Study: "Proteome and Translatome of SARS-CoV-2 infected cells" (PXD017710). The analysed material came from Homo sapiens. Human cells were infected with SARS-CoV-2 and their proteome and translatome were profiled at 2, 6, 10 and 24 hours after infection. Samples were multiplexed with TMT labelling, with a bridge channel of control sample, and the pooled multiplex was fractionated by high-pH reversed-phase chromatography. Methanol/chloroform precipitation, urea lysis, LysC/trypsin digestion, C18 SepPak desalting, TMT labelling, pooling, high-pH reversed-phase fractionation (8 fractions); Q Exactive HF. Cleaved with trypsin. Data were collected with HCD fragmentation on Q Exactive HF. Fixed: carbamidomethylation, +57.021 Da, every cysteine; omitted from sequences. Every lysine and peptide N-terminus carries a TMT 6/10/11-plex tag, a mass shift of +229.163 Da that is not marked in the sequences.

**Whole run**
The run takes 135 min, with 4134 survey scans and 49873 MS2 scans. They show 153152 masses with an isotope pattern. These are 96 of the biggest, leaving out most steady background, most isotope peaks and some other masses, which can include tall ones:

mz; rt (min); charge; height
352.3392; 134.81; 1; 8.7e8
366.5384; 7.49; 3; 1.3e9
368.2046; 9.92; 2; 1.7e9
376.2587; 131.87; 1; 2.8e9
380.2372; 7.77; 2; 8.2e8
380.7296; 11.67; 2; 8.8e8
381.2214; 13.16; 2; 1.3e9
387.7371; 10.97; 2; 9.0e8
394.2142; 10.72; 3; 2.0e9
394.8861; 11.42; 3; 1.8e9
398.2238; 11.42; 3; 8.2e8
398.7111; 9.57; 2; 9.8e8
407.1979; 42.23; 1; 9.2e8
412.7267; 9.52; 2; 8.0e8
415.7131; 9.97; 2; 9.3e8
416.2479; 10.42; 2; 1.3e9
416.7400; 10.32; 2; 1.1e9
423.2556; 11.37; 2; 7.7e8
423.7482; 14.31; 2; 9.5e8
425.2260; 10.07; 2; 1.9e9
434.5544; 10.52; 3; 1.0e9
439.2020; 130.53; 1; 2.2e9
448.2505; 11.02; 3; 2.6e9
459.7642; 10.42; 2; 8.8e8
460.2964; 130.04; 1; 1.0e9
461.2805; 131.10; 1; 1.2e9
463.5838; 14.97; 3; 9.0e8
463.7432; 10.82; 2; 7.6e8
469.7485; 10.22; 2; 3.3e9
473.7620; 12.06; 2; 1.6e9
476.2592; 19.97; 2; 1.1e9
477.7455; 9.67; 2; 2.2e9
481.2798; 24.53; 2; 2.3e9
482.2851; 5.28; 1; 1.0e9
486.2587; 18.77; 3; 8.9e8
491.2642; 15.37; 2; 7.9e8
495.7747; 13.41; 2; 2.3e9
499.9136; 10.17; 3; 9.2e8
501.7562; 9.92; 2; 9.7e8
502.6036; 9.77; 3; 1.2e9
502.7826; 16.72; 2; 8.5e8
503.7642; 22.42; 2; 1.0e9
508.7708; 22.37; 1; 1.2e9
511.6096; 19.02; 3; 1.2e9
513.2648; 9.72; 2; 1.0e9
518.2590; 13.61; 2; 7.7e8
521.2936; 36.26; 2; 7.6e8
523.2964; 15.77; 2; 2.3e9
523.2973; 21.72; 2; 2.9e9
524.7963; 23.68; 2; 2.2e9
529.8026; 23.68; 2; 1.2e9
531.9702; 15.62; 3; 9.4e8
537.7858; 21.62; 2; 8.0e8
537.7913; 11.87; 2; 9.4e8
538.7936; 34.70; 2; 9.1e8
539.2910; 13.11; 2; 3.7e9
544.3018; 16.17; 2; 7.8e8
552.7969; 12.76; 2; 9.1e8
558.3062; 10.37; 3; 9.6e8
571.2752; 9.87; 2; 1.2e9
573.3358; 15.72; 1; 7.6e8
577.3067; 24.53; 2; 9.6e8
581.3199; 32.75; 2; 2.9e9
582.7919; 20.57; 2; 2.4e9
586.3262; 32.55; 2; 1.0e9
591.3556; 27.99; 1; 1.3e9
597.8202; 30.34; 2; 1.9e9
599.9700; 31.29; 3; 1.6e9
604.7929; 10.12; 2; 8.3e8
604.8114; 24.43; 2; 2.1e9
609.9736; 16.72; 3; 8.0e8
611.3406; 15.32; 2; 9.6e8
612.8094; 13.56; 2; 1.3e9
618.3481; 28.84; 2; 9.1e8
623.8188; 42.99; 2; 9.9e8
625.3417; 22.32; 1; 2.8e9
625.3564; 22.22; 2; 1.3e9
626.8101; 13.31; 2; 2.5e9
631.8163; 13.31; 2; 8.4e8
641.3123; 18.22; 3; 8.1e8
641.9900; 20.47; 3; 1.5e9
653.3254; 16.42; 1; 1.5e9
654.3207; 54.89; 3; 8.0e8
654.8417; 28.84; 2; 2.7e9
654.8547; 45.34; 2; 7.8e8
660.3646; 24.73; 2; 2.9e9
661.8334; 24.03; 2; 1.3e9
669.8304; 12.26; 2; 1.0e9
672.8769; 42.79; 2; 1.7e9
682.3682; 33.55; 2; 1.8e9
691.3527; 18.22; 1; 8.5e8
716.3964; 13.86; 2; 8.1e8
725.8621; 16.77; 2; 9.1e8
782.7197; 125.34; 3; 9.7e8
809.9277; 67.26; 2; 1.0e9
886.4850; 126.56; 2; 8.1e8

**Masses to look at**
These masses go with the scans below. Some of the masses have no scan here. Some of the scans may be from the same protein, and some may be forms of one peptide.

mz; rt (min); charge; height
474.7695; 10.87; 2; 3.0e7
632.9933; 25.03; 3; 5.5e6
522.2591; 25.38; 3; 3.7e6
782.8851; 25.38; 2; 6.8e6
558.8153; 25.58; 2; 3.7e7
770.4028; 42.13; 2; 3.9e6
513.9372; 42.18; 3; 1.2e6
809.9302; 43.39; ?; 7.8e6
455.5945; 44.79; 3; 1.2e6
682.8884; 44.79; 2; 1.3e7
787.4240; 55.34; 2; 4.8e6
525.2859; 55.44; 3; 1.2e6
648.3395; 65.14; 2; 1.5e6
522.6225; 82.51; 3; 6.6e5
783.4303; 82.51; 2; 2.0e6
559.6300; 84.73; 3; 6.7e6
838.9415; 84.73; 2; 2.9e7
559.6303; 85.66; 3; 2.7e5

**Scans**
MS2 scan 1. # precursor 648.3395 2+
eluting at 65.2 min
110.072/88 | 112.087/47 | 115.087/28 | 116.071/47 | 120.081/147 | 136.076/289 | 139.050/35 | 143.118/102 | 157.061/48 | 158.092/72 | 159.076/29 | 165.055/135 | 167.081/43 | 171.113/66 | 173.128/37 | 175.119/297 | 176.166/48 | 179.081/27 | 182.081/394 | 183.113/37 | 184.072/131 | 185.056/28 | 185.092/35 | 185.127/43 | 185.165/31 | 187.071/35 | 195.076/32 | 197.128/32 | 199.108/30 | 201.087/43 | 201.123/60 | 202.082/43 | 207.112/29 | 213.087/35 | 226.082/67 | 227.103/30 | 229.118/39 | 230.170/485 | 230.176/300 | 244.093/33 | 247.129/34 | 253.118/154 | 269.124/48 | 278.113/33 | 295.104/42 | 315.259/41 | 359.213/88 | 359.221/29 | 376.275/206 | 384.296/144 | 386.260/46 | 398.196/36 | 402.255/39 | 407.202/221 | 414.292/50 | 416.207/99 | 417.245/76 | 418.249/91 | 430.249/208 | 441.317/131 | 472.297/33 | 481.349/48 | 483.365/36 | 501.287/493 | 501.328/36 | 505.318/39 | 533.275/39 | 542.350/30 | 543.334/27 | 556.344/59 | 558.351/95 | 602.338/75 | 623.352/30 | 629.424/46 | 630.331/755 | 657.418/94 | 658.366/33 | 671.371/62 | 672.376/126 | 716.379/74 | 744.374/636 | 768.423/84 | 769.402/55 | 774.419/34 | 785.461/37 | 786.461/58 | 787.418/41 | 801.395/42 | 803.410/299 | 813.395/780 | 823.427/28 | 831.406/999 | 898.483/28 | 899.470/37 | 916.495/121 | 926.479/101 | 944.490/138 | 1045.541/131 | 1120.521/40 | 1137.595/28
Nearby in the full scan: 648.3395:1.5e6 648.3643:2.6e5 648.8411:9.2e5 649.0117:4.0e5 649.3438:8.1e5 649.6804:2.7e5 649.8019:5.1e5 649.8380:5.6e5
Assignments:
- imm Y, 136.076
- int VA-CO, 143.118
- int VA, 171.113
- int SL-CO, 173.128
- y1, 182.081
- int SL-H2O, 183.113
- int NS-H2O, 184.072
- int AE, 201.087
- int SL, 201.123
- int NS, 202.082
- int EN-H2O, 226.082
- whole tag, 230.170
- int EN, 244.093
- y2, 253.118
- b1, 359.213
- a2, 402.255
- b2, 430.249
- b3, 501.287
- a4, 602.338
- b4, 630.331
- a5, 716.379
- b5, 744.374
- a6, 803.410
- b6-H2O, 813.395
- b6, 831.406
- a7, 916.495
- b7-H2O, 926.479
- b7, 944.490
Candidate peptides:
- EAAENSLVAY, 99%
Protein: 14-3-3 protein epsilon (YWHAE, P62258)

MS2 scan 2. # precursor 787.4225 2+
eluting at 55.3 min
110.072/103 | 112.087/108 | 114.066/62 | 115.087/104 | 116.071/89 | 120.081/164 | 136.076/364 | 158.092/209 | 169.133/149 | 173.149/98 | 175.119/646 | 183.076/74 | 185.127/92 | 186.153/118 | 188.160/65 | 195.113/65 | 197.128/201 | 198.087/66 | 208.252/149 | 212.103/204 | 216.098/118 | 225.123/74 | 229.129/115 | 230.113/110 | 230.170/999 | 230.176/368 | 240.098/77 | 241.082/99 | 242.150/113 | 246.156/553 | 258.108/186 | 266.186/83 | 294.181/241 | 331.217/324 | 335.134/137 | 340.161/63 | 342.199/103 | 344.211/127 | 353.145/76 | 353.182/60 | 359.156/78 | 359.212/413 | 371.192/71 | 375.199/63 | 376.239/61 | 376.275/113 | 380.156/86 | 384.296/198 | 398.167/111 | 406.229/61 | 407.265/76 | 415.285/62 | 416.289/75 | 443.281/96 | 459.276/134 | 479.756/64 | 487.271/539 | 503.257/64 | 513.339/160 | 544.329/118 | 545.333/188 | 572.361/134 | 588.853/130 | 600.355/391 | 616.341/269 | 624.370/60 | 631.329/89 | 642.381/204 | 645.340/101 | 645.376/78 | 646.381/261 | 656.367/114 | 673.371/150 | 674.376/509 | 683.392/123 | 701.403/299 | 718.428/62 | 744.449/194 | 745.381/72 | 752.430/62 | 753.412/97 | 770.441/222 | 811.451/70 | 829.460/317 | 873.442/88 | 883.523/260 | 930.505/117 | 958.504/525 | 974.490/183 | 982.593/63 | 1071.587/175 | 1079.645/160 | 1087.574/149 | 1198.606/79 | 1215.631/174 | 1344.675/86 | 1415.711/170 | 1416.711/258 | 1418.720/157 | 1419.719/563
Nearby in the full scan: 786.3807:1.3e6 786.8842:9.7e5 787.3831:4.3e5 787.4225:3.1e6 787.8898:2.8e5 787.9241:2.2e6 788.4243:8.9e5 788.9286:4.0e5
Assignments:
- imm R-NH3, 112.087
- y1-NH3, 158.092
- y1, 175.119
- y2-NH3, 229.129
- whole tag, 230.170
- y2, 246.156
- a1, 331.217
- int QEL-H2O, 353.182
- int TQE, 359.156
- b1, 359.212
- int QEL, 371.192
- y3, 375.199
- a2, 459.276
- b2, 487.271
- y4, 503.257
- a3, 572.361
- b3, 600.355
- y5, 616.341
- b4-H2O, 683.392
- b4, 701.403
- y6, 745.381
- b5-H2O, 811.451
- b5, 829.460
- y7, 873.442
- a6, 930.505
- b6, 958.504
- y8, 974.490
- b7, 1071.587
- y9, 1087.574
- y10-NH3, 1198.606
- y10, 1215.631
Candidate peptides:
- EQLTQELQEAR, 99%
Protein: GRIP1-associated protein 1 (GRIPAP1, Q4V328)

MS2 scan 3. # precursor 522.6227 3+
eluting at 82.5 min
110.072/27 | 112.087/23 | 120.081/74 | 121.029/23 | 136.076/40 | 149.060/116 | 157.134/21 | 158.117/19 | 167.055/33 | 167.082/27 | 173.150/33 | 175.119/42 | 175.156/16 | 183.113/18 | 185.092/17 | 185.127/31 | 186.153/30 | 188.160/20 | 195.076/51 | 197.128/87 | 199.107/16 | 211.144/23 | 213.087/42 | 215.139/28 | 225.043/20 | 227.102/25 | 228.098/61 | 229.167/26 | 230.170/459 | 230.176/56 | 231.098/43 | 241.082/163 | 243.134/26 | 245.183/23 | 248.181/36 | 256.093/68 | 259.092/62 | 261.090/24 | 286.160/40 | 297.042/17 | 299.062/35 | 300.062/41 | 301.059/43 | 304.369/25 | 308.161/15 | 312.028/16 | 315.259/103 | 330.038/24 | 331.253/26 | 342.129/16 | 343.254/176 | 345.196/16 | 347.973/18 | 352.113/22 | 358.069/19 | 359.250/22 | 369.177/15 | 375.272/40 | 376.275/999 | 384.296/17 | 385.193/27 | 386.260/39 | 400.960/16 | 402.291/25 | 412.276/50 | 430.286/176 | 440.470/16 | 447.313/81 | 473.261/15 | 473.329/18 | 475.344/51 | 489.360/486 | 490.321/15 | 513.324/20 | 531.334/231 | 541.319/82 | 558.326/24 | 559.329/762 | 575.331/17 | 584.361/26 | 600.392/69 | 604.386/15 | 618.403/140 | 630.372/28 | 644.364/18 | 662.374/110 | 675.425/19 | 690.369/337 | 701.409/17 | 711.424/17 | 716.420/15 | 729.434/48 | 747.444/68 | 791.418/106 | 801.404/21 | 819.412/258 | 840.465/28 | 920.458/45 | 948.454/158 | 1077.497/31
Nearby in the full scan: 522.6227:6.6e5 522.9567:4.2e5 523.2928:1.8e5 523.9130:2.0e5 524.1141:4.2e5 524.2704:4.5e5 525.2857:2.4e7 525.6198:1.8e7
Assignments:
- int EL-CO, 215.139
- whole tag, 230.170
- int EE-CO, 231.098
- int EE-H2O, 241.082
- int EL, 243.134
- y2++, 245.183
- int EE, 259.092
- int EM, 261.090
- a1, 315.259
- b1, 343.254
- y1-NH3, 359.250
- y1, 376.275
- a2, 402.291
- b2-H2O, 412.276
- b2, 430.286
- y2, 489.360
- a3, 531.334
- b3-H2O, 541.319
- b3, 559.329
- y3-H2O, 600.392
- y3, 618.403
- a4, 662.374
- b4, 690.369
- y4-H2O, 729.434
- y4, 747.444
- a5, 791.418
- b5-H2O, 801.404
- b5, 819.412
- a6, 920.458
- b6, 948.454
- b7, 1077.497
Candidate peptides:
- ISEMEEELK, 99%
Protein: Protein phosphatase 1 regulatory subunit 12A (PPP1R12A, O14974)

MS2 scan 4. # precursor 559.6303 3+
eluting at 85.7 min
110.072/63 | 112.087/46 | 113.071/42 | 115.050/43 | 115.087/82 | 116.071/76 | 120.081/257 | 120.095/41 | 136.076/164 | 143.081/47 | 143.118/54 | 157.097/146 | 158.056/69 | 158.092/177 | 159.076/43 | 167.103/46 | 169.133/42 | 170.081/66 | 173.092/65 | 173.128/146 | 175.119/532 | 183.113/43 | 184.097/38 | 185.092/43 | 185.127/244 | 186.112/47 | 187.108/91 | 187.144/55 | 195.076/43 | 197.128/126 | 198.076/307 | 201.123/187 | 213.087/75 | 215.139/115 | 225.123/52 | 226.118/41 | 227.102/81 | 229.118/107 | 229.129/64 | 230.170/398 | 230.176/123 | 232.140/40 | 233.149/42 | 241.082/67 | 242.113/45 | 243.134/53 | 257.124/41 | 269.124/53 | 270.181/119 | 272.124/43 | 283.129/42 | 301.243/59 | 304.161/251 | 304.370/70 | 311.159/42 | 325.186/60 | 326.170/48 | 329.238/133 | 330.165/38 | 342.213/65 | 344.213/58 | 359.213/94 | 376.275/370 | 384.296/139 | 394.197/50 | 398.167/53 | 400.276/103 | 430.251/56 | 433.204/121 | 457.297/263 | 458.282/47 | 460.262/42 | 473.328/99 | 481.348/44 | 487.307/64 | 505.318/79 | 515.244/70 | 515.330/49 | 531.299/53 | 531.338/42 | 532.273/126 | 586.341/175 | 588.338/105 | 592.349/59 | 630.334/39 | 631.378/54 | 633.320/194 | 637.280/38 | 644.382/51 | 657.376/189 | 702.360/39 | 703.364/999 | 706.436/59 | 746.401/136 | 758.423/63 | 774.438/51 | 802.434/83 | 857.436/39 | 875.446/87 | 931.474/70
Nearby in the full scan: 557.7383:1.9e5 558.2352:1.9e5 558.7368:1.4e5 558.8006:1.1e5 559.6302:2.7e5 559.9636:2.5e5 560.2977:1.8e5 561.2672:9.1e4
Assignments:
- imm R-NH3, 112.087
- y1-NH3, 158.092
- y1, 175.119
- whole tag, 230.170
- a1, 301.243
- y2, 304.161
- b1, 329.238
- int TVE, 330.165
- b2, 400.276
- y3, 433.204
- b3, 457.297
- y4-NH3, 515.244
- y4, 532.273
- b4, 588.338
- y5, 633.320
- b5, 703.364
- y6, 746.401
- a6, 774.438
- b6, 802.434
- y7-H2O, 857.436
- y7, 875.446
- b7, 931.474
Candidate peptides:
- VAGMDVELTVEER, 99%
Protein: 14-3-3 protein epsilon (YWHAE, P62258)

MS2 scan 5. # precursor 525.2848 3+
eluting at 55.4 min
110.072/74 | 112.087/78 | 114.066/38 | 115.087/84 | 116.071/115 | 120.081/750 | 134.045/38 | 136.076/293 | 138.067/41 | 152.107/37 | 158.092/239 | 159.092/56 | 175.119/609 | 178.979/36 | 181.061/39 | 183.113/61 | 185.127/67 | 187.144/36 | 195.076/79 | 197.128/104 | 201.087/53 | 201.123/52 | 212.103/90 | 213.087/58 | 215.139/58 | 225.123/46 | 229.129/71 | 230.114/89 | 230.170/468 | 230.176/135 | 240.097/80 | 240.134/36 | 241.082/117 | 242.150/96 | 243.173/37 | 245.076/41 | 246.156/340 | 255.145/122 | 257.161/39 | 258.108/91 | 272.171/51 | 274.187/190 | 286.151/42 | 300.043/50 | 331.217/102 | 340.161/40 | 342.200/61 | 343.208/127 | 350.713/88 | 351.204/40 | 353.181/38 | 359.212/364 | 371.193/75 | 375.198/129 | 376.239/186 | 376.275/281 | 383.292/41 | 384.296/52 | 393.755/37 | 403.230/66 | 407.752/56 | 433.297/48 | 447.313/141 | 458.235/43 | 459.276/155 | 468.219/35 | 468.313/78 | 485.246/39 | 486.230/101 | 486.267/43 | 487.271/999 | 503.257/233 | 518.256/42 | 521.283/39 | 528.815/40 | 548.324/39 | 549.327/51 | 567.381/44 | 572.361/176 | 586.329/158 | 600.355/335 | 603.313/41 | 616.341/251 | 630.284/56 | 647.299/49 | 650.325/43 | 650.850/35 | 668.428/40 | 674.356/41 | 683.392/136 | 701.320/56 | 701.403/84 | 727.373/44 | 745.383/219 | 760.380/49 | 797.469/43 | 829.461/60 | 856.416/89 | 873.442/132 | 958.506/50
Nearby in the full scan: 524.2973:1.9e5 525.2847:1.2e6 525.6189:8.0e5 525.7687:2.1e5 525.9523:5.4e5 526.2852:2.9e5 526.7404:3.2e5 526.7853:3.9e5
The same neutral mass as scan 2, at another charge and at about the same time. The peaks in common include that scan's b6, y1, y2, y3, y4, y5, y6 and y7.
Assignments:
- imm R-NH3, 112.087
- y1-NH3, 158.092
- y1, 175.119
- int LT-CO, 187.144
- int LT-H2O, 197.128
- int EA, 201.087
- int TQ-H2O, 212.103
- int LT, 215.139
- y2-NH3, 229.129
- int TQ, 230.114
- whole tag, 230.170
- int QE-H2O, 240.097
- int QL, 242.150
- y2, 246.156
- int QE, 258.108
- a1, 331.217
- int QEL-H2O, 353.181
- b1, 359.212
- int QEL, 371.193
- y3, 375.198
- a2, 459.276
- y4-H2O, 485.246
- y4-NH3, 486.230
- b2, 487.271
- y4, 503.257
- a3, 572.361
- b3, 600.355
- y5, 616.341
- b4-H2O, 683.392
- b4, 701.403
- y6-H2O, 727.373
- y6, 745.383
- b5, 829.461
- y7-NH3, 856.416
- y7, 873.442
- b6, 958.506
Candidate peptides:
- EQLTQELQEAR, 99%
Protein: GRIP1-associated protein 1 (GRIPAP1, Q4V328)

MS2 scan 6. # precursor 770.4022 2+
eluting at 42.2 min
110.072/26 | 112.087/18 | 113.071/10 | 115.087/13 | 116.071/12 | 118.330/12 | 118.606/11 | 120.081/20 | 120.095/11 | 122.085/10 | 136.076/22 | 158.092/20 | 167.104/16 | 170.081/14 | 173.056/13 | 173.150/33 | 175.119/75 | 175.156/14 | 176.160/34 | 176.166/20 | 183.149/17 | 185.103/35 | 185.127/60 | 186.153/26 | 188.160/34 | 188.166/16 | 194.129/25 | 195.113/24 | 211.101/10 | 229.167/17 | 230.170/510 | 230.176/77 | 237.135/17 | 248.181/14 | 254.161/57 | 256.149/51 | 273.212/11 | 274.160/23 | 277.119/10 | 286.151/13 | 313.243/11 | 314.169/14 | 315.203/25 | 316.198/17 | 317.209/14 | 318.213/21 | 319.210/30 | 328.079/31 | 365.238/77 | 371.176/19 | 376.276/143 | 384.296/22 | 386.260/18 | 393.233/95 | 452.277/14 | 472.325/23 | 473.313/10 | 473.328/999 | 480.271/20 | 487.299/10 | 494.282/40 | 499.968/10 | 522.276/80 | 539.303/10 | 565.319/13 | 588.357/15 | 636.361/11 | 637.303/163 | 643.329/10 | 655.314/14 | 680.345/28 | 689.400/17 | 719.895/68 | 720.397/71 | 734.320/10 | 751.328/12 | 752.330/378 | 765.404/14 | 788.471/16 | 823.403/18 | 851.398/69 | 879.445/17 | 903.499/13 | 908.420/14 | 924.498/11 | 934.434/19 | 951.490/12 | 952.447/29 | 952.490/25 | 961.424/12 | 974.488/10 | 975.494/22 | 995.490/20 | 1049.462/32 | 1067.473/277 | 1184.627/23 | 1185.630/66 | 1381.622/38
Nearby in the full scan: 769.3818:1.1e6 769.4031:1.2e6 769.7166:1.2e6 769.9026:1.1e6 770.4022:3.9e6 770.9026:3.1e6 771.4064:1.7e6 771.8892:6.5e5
Assignments:
- imm Y, 136.076
- whole tag, 230.170
- a1, 365.238
- y1, 376.276
- b1, 393.233
- y2, 473.328
- a2, 494.282
- b2, 522.276
- y3, 588.357
- b3, 637.303
- y4, 689.400
- b4-H2O, 734.320
- b4, 752.330
- y5, 788.471
- a5, 823.403
- b5, 851.398
- y6, 903.499
- b6-H2O, 934.434
- b6, 952.447
- b7-H2O, 1049.462
- b7, 1067.473
Candidate peptides:
- YEDDVTDPK, 99%
Protein: Intermembrane lipid transfer protein VPS13C (VPS13C, Q709C8)

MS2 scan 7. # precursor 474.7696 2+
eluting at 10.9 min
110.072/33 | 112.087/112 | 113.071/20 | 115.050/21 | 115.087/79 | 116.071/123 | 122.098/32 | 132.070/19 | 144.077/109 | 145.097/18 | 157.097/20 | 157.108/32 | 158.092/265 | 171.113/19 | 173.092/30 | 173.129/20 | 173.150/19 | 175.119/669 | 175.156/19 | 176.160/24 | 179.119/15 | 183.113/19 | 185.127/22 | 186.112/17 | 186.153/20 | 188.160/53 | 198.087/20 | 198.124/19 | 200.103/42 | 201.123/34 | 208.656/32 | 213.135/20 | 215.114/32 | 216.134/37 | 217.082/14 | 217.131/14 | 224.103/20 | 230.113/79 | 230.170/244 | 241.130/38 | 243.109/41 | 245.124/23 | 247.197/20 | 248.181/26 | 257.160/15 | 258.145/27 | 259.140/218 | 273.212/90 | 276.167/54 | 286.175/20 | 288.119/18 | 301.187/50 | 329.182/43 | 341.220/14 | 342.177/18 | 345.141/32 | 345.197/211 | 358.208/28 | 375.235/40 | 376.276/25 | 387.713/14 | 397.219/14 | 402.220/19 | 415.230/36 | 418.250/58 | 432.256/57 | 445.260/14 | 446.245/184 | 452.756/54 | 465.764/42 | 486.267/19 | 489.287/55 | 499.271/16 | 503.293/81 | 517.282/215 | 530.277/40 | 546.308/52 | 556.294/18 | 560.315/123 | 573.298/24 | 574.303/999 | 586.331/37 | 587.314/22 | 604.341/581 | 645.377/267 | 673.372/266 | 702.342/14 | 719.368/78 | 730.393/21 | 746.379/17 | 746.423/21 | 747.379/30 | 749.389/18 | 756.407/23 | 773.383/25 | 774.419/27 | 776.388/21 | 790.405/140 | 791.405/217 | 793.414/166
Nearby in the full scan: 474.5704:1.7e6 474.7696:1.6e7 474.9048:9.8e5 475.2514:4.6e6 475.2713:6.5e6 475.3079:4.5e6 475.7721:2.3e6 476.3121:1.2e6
Assignments:
- imm R-NH3, 112.087
- int TA-CO, 145.097
- int GV, 157.097
- y1-H2O, 157.108
- y1-NH3, 158.092
- int TA, 173.092
- int VT-CO, 173.129
- y1, 175.119
- int VT-H2O, 183.113
- int VT, 201.123
- int TAG, 230.113
- whole tag, 230.170
- int GVT, 258.145
- y2-NH3, 259.140
- y2, 276.167
- int TAGV, 329.182
- b1, 345.197
- y3-NH3, 358.208
- y3, 375.235
- y4-NH3, 415.230
- a2, 418.250
- y4, 432.256
- b2, 446.245
- precursor-H2O++, 465.764
- y5-NH3, 486.267
- a3, 489.287
- b3-H2O, 499.271
- y5, 503.293
- b3, 517.282
- a4, 546.308
- b4-H2O, 556.294
- b4, 574.303
- y6-H2O, 586.331
- y6-NH3, 587.314
- y6, 604.341
- a5, 645.377
- b5, 673.372
- a6, 746.423
- b6-H2O, 756.407
- b6, 774.419
Candidate peptides:
- DTAGVTR, 99%
Protein: Protein phosphatase 1 regulatory subunit 12A (PPP1R12A, O14974)

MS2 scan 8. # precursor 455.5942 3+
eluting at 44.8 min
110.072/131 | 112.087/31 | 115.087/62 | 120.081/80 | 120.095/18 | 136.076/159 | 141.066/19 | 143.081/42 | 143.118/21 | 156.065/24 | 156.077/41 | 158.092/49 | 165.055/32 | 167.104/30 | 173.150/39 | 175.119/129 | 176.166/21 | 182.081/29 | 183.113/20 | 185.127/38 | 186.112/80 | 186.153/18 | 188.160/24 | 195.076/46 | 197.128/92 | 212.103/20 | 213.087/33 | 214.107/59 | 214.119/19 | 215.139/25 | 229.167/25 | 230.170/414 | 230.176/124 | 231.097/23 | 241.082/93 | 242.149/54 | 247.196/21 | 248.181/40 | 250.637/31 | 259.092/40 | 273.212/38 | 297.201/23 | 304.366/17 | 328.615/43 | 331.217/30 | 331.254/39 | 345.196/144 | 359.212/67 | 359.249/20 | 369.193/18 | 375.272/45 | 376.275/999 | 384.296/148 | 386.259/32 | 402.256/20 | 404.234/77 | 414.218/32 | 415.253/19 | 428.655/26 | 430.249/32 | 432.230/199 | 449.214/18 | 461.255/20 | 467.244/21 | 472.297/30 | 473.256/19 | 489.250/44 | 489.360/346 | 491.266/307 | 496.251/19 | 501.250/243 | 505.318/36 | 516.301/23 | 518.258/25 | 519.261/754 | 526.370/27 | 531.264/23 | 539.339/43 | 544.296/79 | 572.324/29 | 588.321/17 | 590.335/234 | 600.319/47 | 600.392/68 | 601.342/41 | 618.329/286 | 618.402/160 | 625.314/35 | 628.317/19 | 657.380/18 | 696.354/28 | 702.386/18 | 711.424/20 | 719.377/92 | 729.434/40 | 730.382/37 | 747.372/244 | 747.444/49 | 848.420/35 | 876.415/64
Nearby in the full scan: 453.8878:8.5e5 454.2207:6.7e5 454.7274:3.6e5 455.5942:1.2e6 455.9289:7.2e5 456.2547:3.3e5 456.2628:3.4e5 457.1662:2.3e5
Assignments:
- whole tag, 230.170
- int EE-CO, 231.097
- int EE-H2O, 241.082
- int EE, 259.092
- b1, 345.196
- y1-NH3, 359.249
- y1, 376.275
- a2, 404.234
- b2-H2O, 414.218
- b2, 432.230
- y2, 489.360
- a3, 491.266
- b3-H2O, 501.250
- b3, 519.261
- a4, 590.335
- b4-H2O, 600.319
- y3-H2O, 600.392
- b4, 618.329
- y3, 618.402
- a5, 719.377
- y4-H2O, 729.434
- b5, 747.372
- y4, 747.444
- a6, 848.420
- b6, 876.415
Candidate peptides:
- DSSVEELK, 99%
Protein: RNA polymerase II-associated protein 3 (RPAP3, Q9H6T3)

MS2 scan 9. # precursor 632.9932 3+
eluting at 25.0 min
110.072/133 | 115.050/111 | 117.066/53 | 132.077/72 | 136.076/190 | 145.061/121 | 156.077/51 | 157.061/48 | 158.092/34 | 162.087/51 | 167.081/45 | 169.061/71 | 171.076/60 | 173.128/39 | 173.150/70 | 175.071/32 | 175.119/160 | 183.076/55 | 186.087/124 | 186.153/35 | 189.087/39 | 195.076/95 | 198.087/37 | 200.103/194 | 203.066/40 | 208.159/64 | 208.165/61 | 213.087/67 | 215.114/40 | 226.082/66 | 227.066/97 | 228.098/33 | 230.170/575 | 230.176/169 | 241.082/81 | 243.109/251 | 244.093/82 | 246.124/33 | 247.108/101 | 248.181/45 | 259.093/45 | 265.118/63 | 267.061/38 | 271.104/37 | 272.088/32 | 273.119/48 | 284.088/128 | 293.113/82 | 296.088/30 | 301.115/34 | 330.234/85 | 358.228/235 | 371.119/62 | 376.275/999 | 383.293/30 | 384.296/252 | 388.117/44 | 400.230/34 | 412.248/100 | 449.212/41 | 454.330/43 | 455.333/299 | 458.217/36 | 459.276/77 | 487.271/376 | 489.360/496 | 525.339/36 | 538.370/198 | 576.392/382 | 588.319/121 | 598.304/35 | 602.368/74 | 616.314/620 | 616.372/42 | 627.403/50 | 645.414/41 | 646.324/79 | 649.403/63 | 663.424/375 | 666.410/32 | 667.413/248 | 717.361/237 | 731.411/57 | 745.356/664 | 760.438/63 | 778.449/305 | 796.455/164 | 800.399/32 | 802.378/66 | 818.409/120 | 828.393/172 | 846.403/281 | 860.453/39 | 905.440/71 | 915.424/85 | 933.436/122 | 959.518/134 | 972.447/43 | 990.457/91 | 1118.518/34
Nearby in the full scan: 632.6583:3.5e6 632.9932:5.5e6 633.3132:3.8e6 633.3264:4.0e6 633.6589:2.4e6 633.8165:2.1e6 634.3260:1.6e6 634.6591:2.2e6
Assignments: no assignments
Candidate peptides: no peptide assigned

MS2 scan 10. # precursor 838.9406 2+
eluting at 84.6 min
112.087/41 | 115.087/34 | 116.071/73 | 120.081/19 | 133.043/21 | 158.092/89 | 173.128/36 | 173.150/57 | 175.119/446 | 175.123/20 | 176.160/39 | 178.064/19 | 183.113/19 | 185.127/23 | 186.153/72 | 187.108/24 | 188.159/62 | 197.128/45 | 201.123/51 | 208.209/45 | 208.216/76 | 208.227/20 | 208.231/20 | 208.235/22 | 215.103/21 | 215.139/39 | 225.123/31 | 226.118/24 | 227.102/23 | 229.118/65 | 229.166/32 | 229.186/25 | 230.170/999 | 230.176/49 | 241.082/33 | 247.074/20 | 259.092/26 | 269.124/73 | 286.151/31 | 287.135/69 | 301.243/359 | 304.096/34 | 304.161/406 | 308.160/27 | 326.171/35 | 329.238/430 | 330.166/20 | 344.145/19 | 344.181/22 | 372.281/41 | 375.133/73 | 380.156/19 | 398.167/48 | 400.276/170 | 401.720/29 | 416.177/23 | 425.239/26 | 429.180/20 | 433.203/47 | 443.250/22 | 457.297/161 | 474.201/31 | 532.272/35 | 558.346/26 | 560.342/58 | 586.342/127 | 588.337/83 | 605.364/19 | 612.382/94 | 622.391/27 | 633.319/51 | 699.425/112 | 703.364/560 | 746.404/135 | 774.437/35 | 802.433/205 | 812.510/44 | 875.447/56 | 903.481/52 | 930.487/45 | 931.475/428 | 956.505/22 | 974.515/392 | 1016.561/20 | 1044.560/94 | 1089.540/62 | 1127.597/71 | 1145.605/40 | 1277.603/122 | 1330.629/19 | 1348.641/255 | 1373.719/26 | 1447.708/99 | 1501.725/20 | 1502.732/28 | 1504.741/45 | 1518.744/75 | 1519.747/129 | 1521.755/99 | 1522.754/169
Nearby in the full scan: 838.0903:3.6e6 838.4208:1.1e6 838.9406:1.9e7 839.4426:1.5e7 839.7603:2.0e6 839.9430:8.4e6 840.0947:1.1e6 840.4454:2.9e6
Same neutral mass as scan 4, at another charge. The peaks in common include that scan's b7, y1, y2, y3, y4, y5, y6 and y7.
Assignments:
- imm R-NH3, 112.087
- y1-NH3, 158.092
- int TV-CO, 173.128
- y1, 175.119
- int TV-H2O, 183.113
- int DV-CO, 187.108
- int LT-H2O, 197.128
- int TV, 201.123
- int DV, 215.103
- int LT, 215.139
- int VE, 229.118
- whole tag, 230.170
- int EE-H2O, 241.082
- int MD, 247.074
- int EE, 259.092
- y2-H2O, 286.151
- y2-NH3, 287.135
- a1, 301.243
- int GMD, 304.096
- y2, 304.161
- int ELT-H2O, 326.171
- b1, 329.238
- int TVE, 330.166
- int DVE, 344.145
- int ELT, 344.181
- a2, 372.281
- int AGMD, 375.133
- b2, 400.276
- y3-NH3, 416.177
- y3, 433.203
- int VELT, 443.250
- b3, 457.297
- y4, 532.272
- a4, 560.342
- b4, 588.337
- y5, 633.319
- b5, 703.364
- y6, 746.404
- a6, 774.437
- b6, 802.433
- y7, 875.447
- a7, 903.481
- b7, 931.475
- y8-H2O, 956.505
- y8, 974.515
- a8, 1016.561
- b8, 1044.560
- y9, 1089.540
- b9-H2O, 1127.597
- b9, 1145.605
- y11, 1277.603
- y12-H2O, 1330.629
- y12, 1348.641
- b11, 1373.719
Candidate peptides:
- VAGMDVELTVEER, 99%
Protein: 14-3-3 protein epsilon (YWHAE, P62258)

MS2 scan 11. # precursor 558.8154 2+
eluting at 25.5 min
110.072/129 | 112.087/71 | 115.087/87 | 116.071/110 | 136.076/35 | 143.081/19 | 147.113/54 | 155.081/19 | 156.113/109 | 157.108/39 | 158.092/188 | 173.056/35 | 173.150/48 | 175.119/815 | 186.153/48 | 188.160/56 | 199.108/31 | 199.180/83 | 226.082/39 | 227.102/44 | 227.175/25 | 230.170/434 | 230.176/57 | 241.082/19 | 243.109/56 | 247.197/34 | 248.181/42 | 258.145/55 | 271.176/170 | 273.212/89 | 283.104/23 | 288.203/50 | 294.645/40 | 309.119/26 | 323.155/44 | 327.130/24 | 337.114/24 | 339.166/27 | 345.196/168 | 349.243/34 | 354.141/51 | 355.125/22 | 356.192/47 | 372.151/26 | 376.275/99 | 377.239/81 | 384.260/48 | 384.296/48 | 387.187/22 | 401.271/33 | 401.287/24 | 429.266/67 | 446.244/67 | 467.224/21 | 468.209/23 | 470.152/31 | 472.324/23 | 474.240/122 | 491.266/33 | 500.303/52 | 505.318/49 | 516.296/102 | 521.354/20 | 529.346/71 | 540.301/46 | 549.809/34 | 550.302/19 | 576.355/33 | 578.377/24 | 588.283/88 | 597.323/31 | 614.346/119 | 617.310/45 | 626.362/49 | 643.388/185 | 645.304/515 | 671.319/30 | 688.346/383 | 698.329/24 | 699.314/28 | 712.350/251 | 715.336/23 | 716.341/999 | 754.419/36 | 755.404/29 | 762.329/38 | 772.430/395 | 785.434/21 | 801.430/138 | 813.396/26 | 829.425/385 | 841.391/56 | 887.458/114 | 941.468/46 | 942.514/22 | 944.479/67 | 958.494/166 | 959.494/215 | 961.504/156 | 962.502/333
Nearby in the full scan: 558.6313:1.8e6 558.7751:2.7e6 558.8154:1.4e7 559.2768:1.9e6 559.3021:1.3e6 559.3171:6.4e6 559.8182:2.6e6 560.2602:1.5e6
Assignments:
- imm R-NH3, 112.087
- y1-H2O, 157.108
- y1-NH3, 158.092
- y1, 175.119
- int LI-CO, 199.180
- int LI, 227.175
- whole tag, 230.170
- int NGA, 243.109
- y2-NH3, 271.176
- y2, 288.203
- b1, 345.196
- int NGAL, 356.192
- int ENGA, 372.151
- y3-NH3, 384.260
- y3, 401.287
- a2, 446.244
- y4, 472.324
- b2, 474.240
- y5, 529.346
- precursor-H2O++, 549.809
- precursor-NH3++, 550.302
- b3, 588.283
- a4, 617.310
- y6-NH3, 626.362
- y6, 643.388
- b4, 645.304
- a5, 688.346
- b5-H2O, 698.329
- b5-NH3, 699.314
- b5, 716.341
- y7-H2O, 754.419
- y7-NH3, 755.404
- y7, 772.430
- a6, 801.430
- b6, 829.425
- b7, 942.514
Candidate peptides:
- DENGALIR, 99%
Protein: Protein phosphatase 1 regulatory subunit 12A (PPP1R12A, O14974) (or a close relative)

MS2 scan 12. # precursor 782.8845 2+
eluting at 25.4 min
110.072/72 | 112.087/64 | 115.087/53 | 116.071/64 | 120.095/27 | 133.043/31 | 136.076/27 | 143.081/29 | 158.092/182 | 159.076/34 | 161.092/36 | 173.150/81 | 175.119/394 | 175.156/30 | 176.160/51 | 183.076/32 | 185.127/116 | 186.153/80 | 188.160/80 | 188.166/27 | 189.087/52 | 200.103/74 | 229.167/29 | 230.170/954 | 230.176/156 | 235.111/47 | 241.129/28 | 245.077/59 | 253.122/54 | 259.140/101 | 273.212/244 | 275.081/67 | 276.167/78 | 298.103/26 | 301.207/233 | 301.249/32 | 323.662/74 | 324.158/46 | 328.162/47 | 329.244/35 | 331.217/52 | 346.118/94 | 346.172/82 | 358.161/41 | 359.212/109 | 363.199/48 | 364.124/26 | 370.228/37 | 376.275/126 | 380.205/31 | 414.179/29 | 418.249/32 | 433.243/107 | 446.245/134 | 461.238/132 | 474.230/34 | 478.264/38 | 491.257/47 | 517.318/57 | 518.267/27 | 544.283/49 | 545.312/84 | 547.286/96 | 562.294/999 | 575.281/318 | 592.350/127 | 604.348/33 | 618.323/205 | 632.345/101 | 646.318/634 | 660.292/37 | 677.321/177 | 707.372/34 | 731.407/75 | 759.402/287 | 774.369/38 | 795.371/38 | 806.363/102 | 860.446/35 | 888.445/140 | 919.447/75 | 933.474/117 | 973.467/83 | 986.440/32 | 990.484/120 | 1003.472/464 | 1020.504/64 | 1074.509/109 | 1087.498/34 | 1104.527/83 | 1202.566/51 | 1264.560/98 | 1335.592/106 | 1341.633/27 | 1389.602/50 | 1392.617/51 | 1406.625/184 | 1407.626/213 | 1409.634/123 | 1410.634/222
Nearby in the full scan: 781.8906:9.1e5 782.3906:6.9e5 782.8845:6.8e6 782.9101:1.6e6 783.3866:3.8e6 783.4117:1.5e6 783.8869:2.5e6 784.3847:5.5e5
Assignments:
- imm R-NH3, 112.087
- imm C(cam), 133.043
- y1-NH3, 158.092
- int ST-CO, 161.092
- y1, 175.119
- int AI, 185.127
- int ST, 189.087
- int AQ, 200.103
- whole tag, 230.170
- int ED, 245.077
- y2-NH3, 259.140
- a1, 273.212
- int CN, 275.081
- y2, 276.167
- b1, 301.207
- int CNA, 346.118
- y3-NH3, 346.172
- int IED, 358.161
- y3, 363.199
- a2, 433.243
- b2, 461.238
- y4-NH3, 474.230
- y4, 491.257
- y5-H2O, 544.283
- a3, 547.286
- y5, 562.294
- b3, 575.281
- a4, 618.323
- b4, 646.318
- y6-NH3, 660.292
- y6, 677.321
- a5, 731.407
- b5, 759.402
- precursor-NH3++, 774.369
- y7, 806.363
- a6, 860.446
- b6, 888.445
- y8, 919.447
- y9-NH3, 973.467
- b7-NH3, 986.440
- y9, 990.484
- b7, 1003.472
- b8, 1074.509
- y10-NH3, 1087.498
- y10, 1104.527
- b9, 1202.566
- y11, 1264.560
Candidate peptides:
- ACNAIEDAQSTR, 99%
Protein: Intermembrane lipid transfer protein VPS13C (VPS13C, Q709C8)

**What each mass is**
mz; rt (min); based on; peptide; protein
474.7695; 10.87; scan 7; DTAGVTR; PPP1R12A
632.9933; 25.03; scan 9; unassigned; -
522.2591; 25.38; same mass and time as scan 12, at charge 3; ACNAIEDAQSTR; VPS13C
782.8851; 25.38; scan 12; ACNAIEDAQSTR; VPS13C
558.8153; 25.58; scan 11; DENGALIR; PPP1R12A (or a close relative)
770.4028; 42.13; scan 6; YEDDVTDPK; VPS13C
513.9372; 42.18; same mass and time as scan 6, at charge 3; YEDDVTDPK; VPS13C
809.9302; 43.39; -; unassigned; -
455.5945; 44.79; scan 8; DSSVEELK; RPAP3
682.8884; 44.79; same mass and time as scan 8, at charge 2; DSSVEELK; RPAP3
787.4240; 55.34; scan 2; EQLTQELQEAR; GRIPAP1
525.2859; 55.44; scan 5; EQLTQELQEAR; GRIPAP1
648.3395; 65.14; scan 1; EAAENSLVAY; YWHAE
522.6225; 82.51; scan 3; ISEMEEELK; PPP1R12A
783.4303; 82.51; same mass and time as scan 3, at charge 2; ISEMEEELK; PPP1R12A
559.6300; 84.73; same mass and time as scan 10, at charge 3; VAGMDVELTVEER; YWHAE
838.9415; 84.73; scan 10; VAGMDVELTVEER; YWHAE
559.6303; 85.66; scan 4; VAGMDVELTVEER; YWHAE

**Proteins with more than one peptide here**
- Scans 1, 4 and 10: 2 peptides of 14-3-3 protein epsilon (YWHAE, P62258). These scans cover residues 30-42 and 143-152 of its 255 residues.
- Scans 3, 7 and 11: 3 peptides of Protein phosphatase 1 regulatory subunit 12A (PPP1R12A, O14974). These scans cover residues 463-469, 994-1002 and 1016-1023 of its 1030 residues. 1 of the peptides could also come from a close relative.
- Scans 6 and 12: 2 peptides of Intermembrane lipid transfer protein VPS13C (VPS13C, Q709C8). These scans cover residues 205-213 and 3722-3733 of its 3753 residues.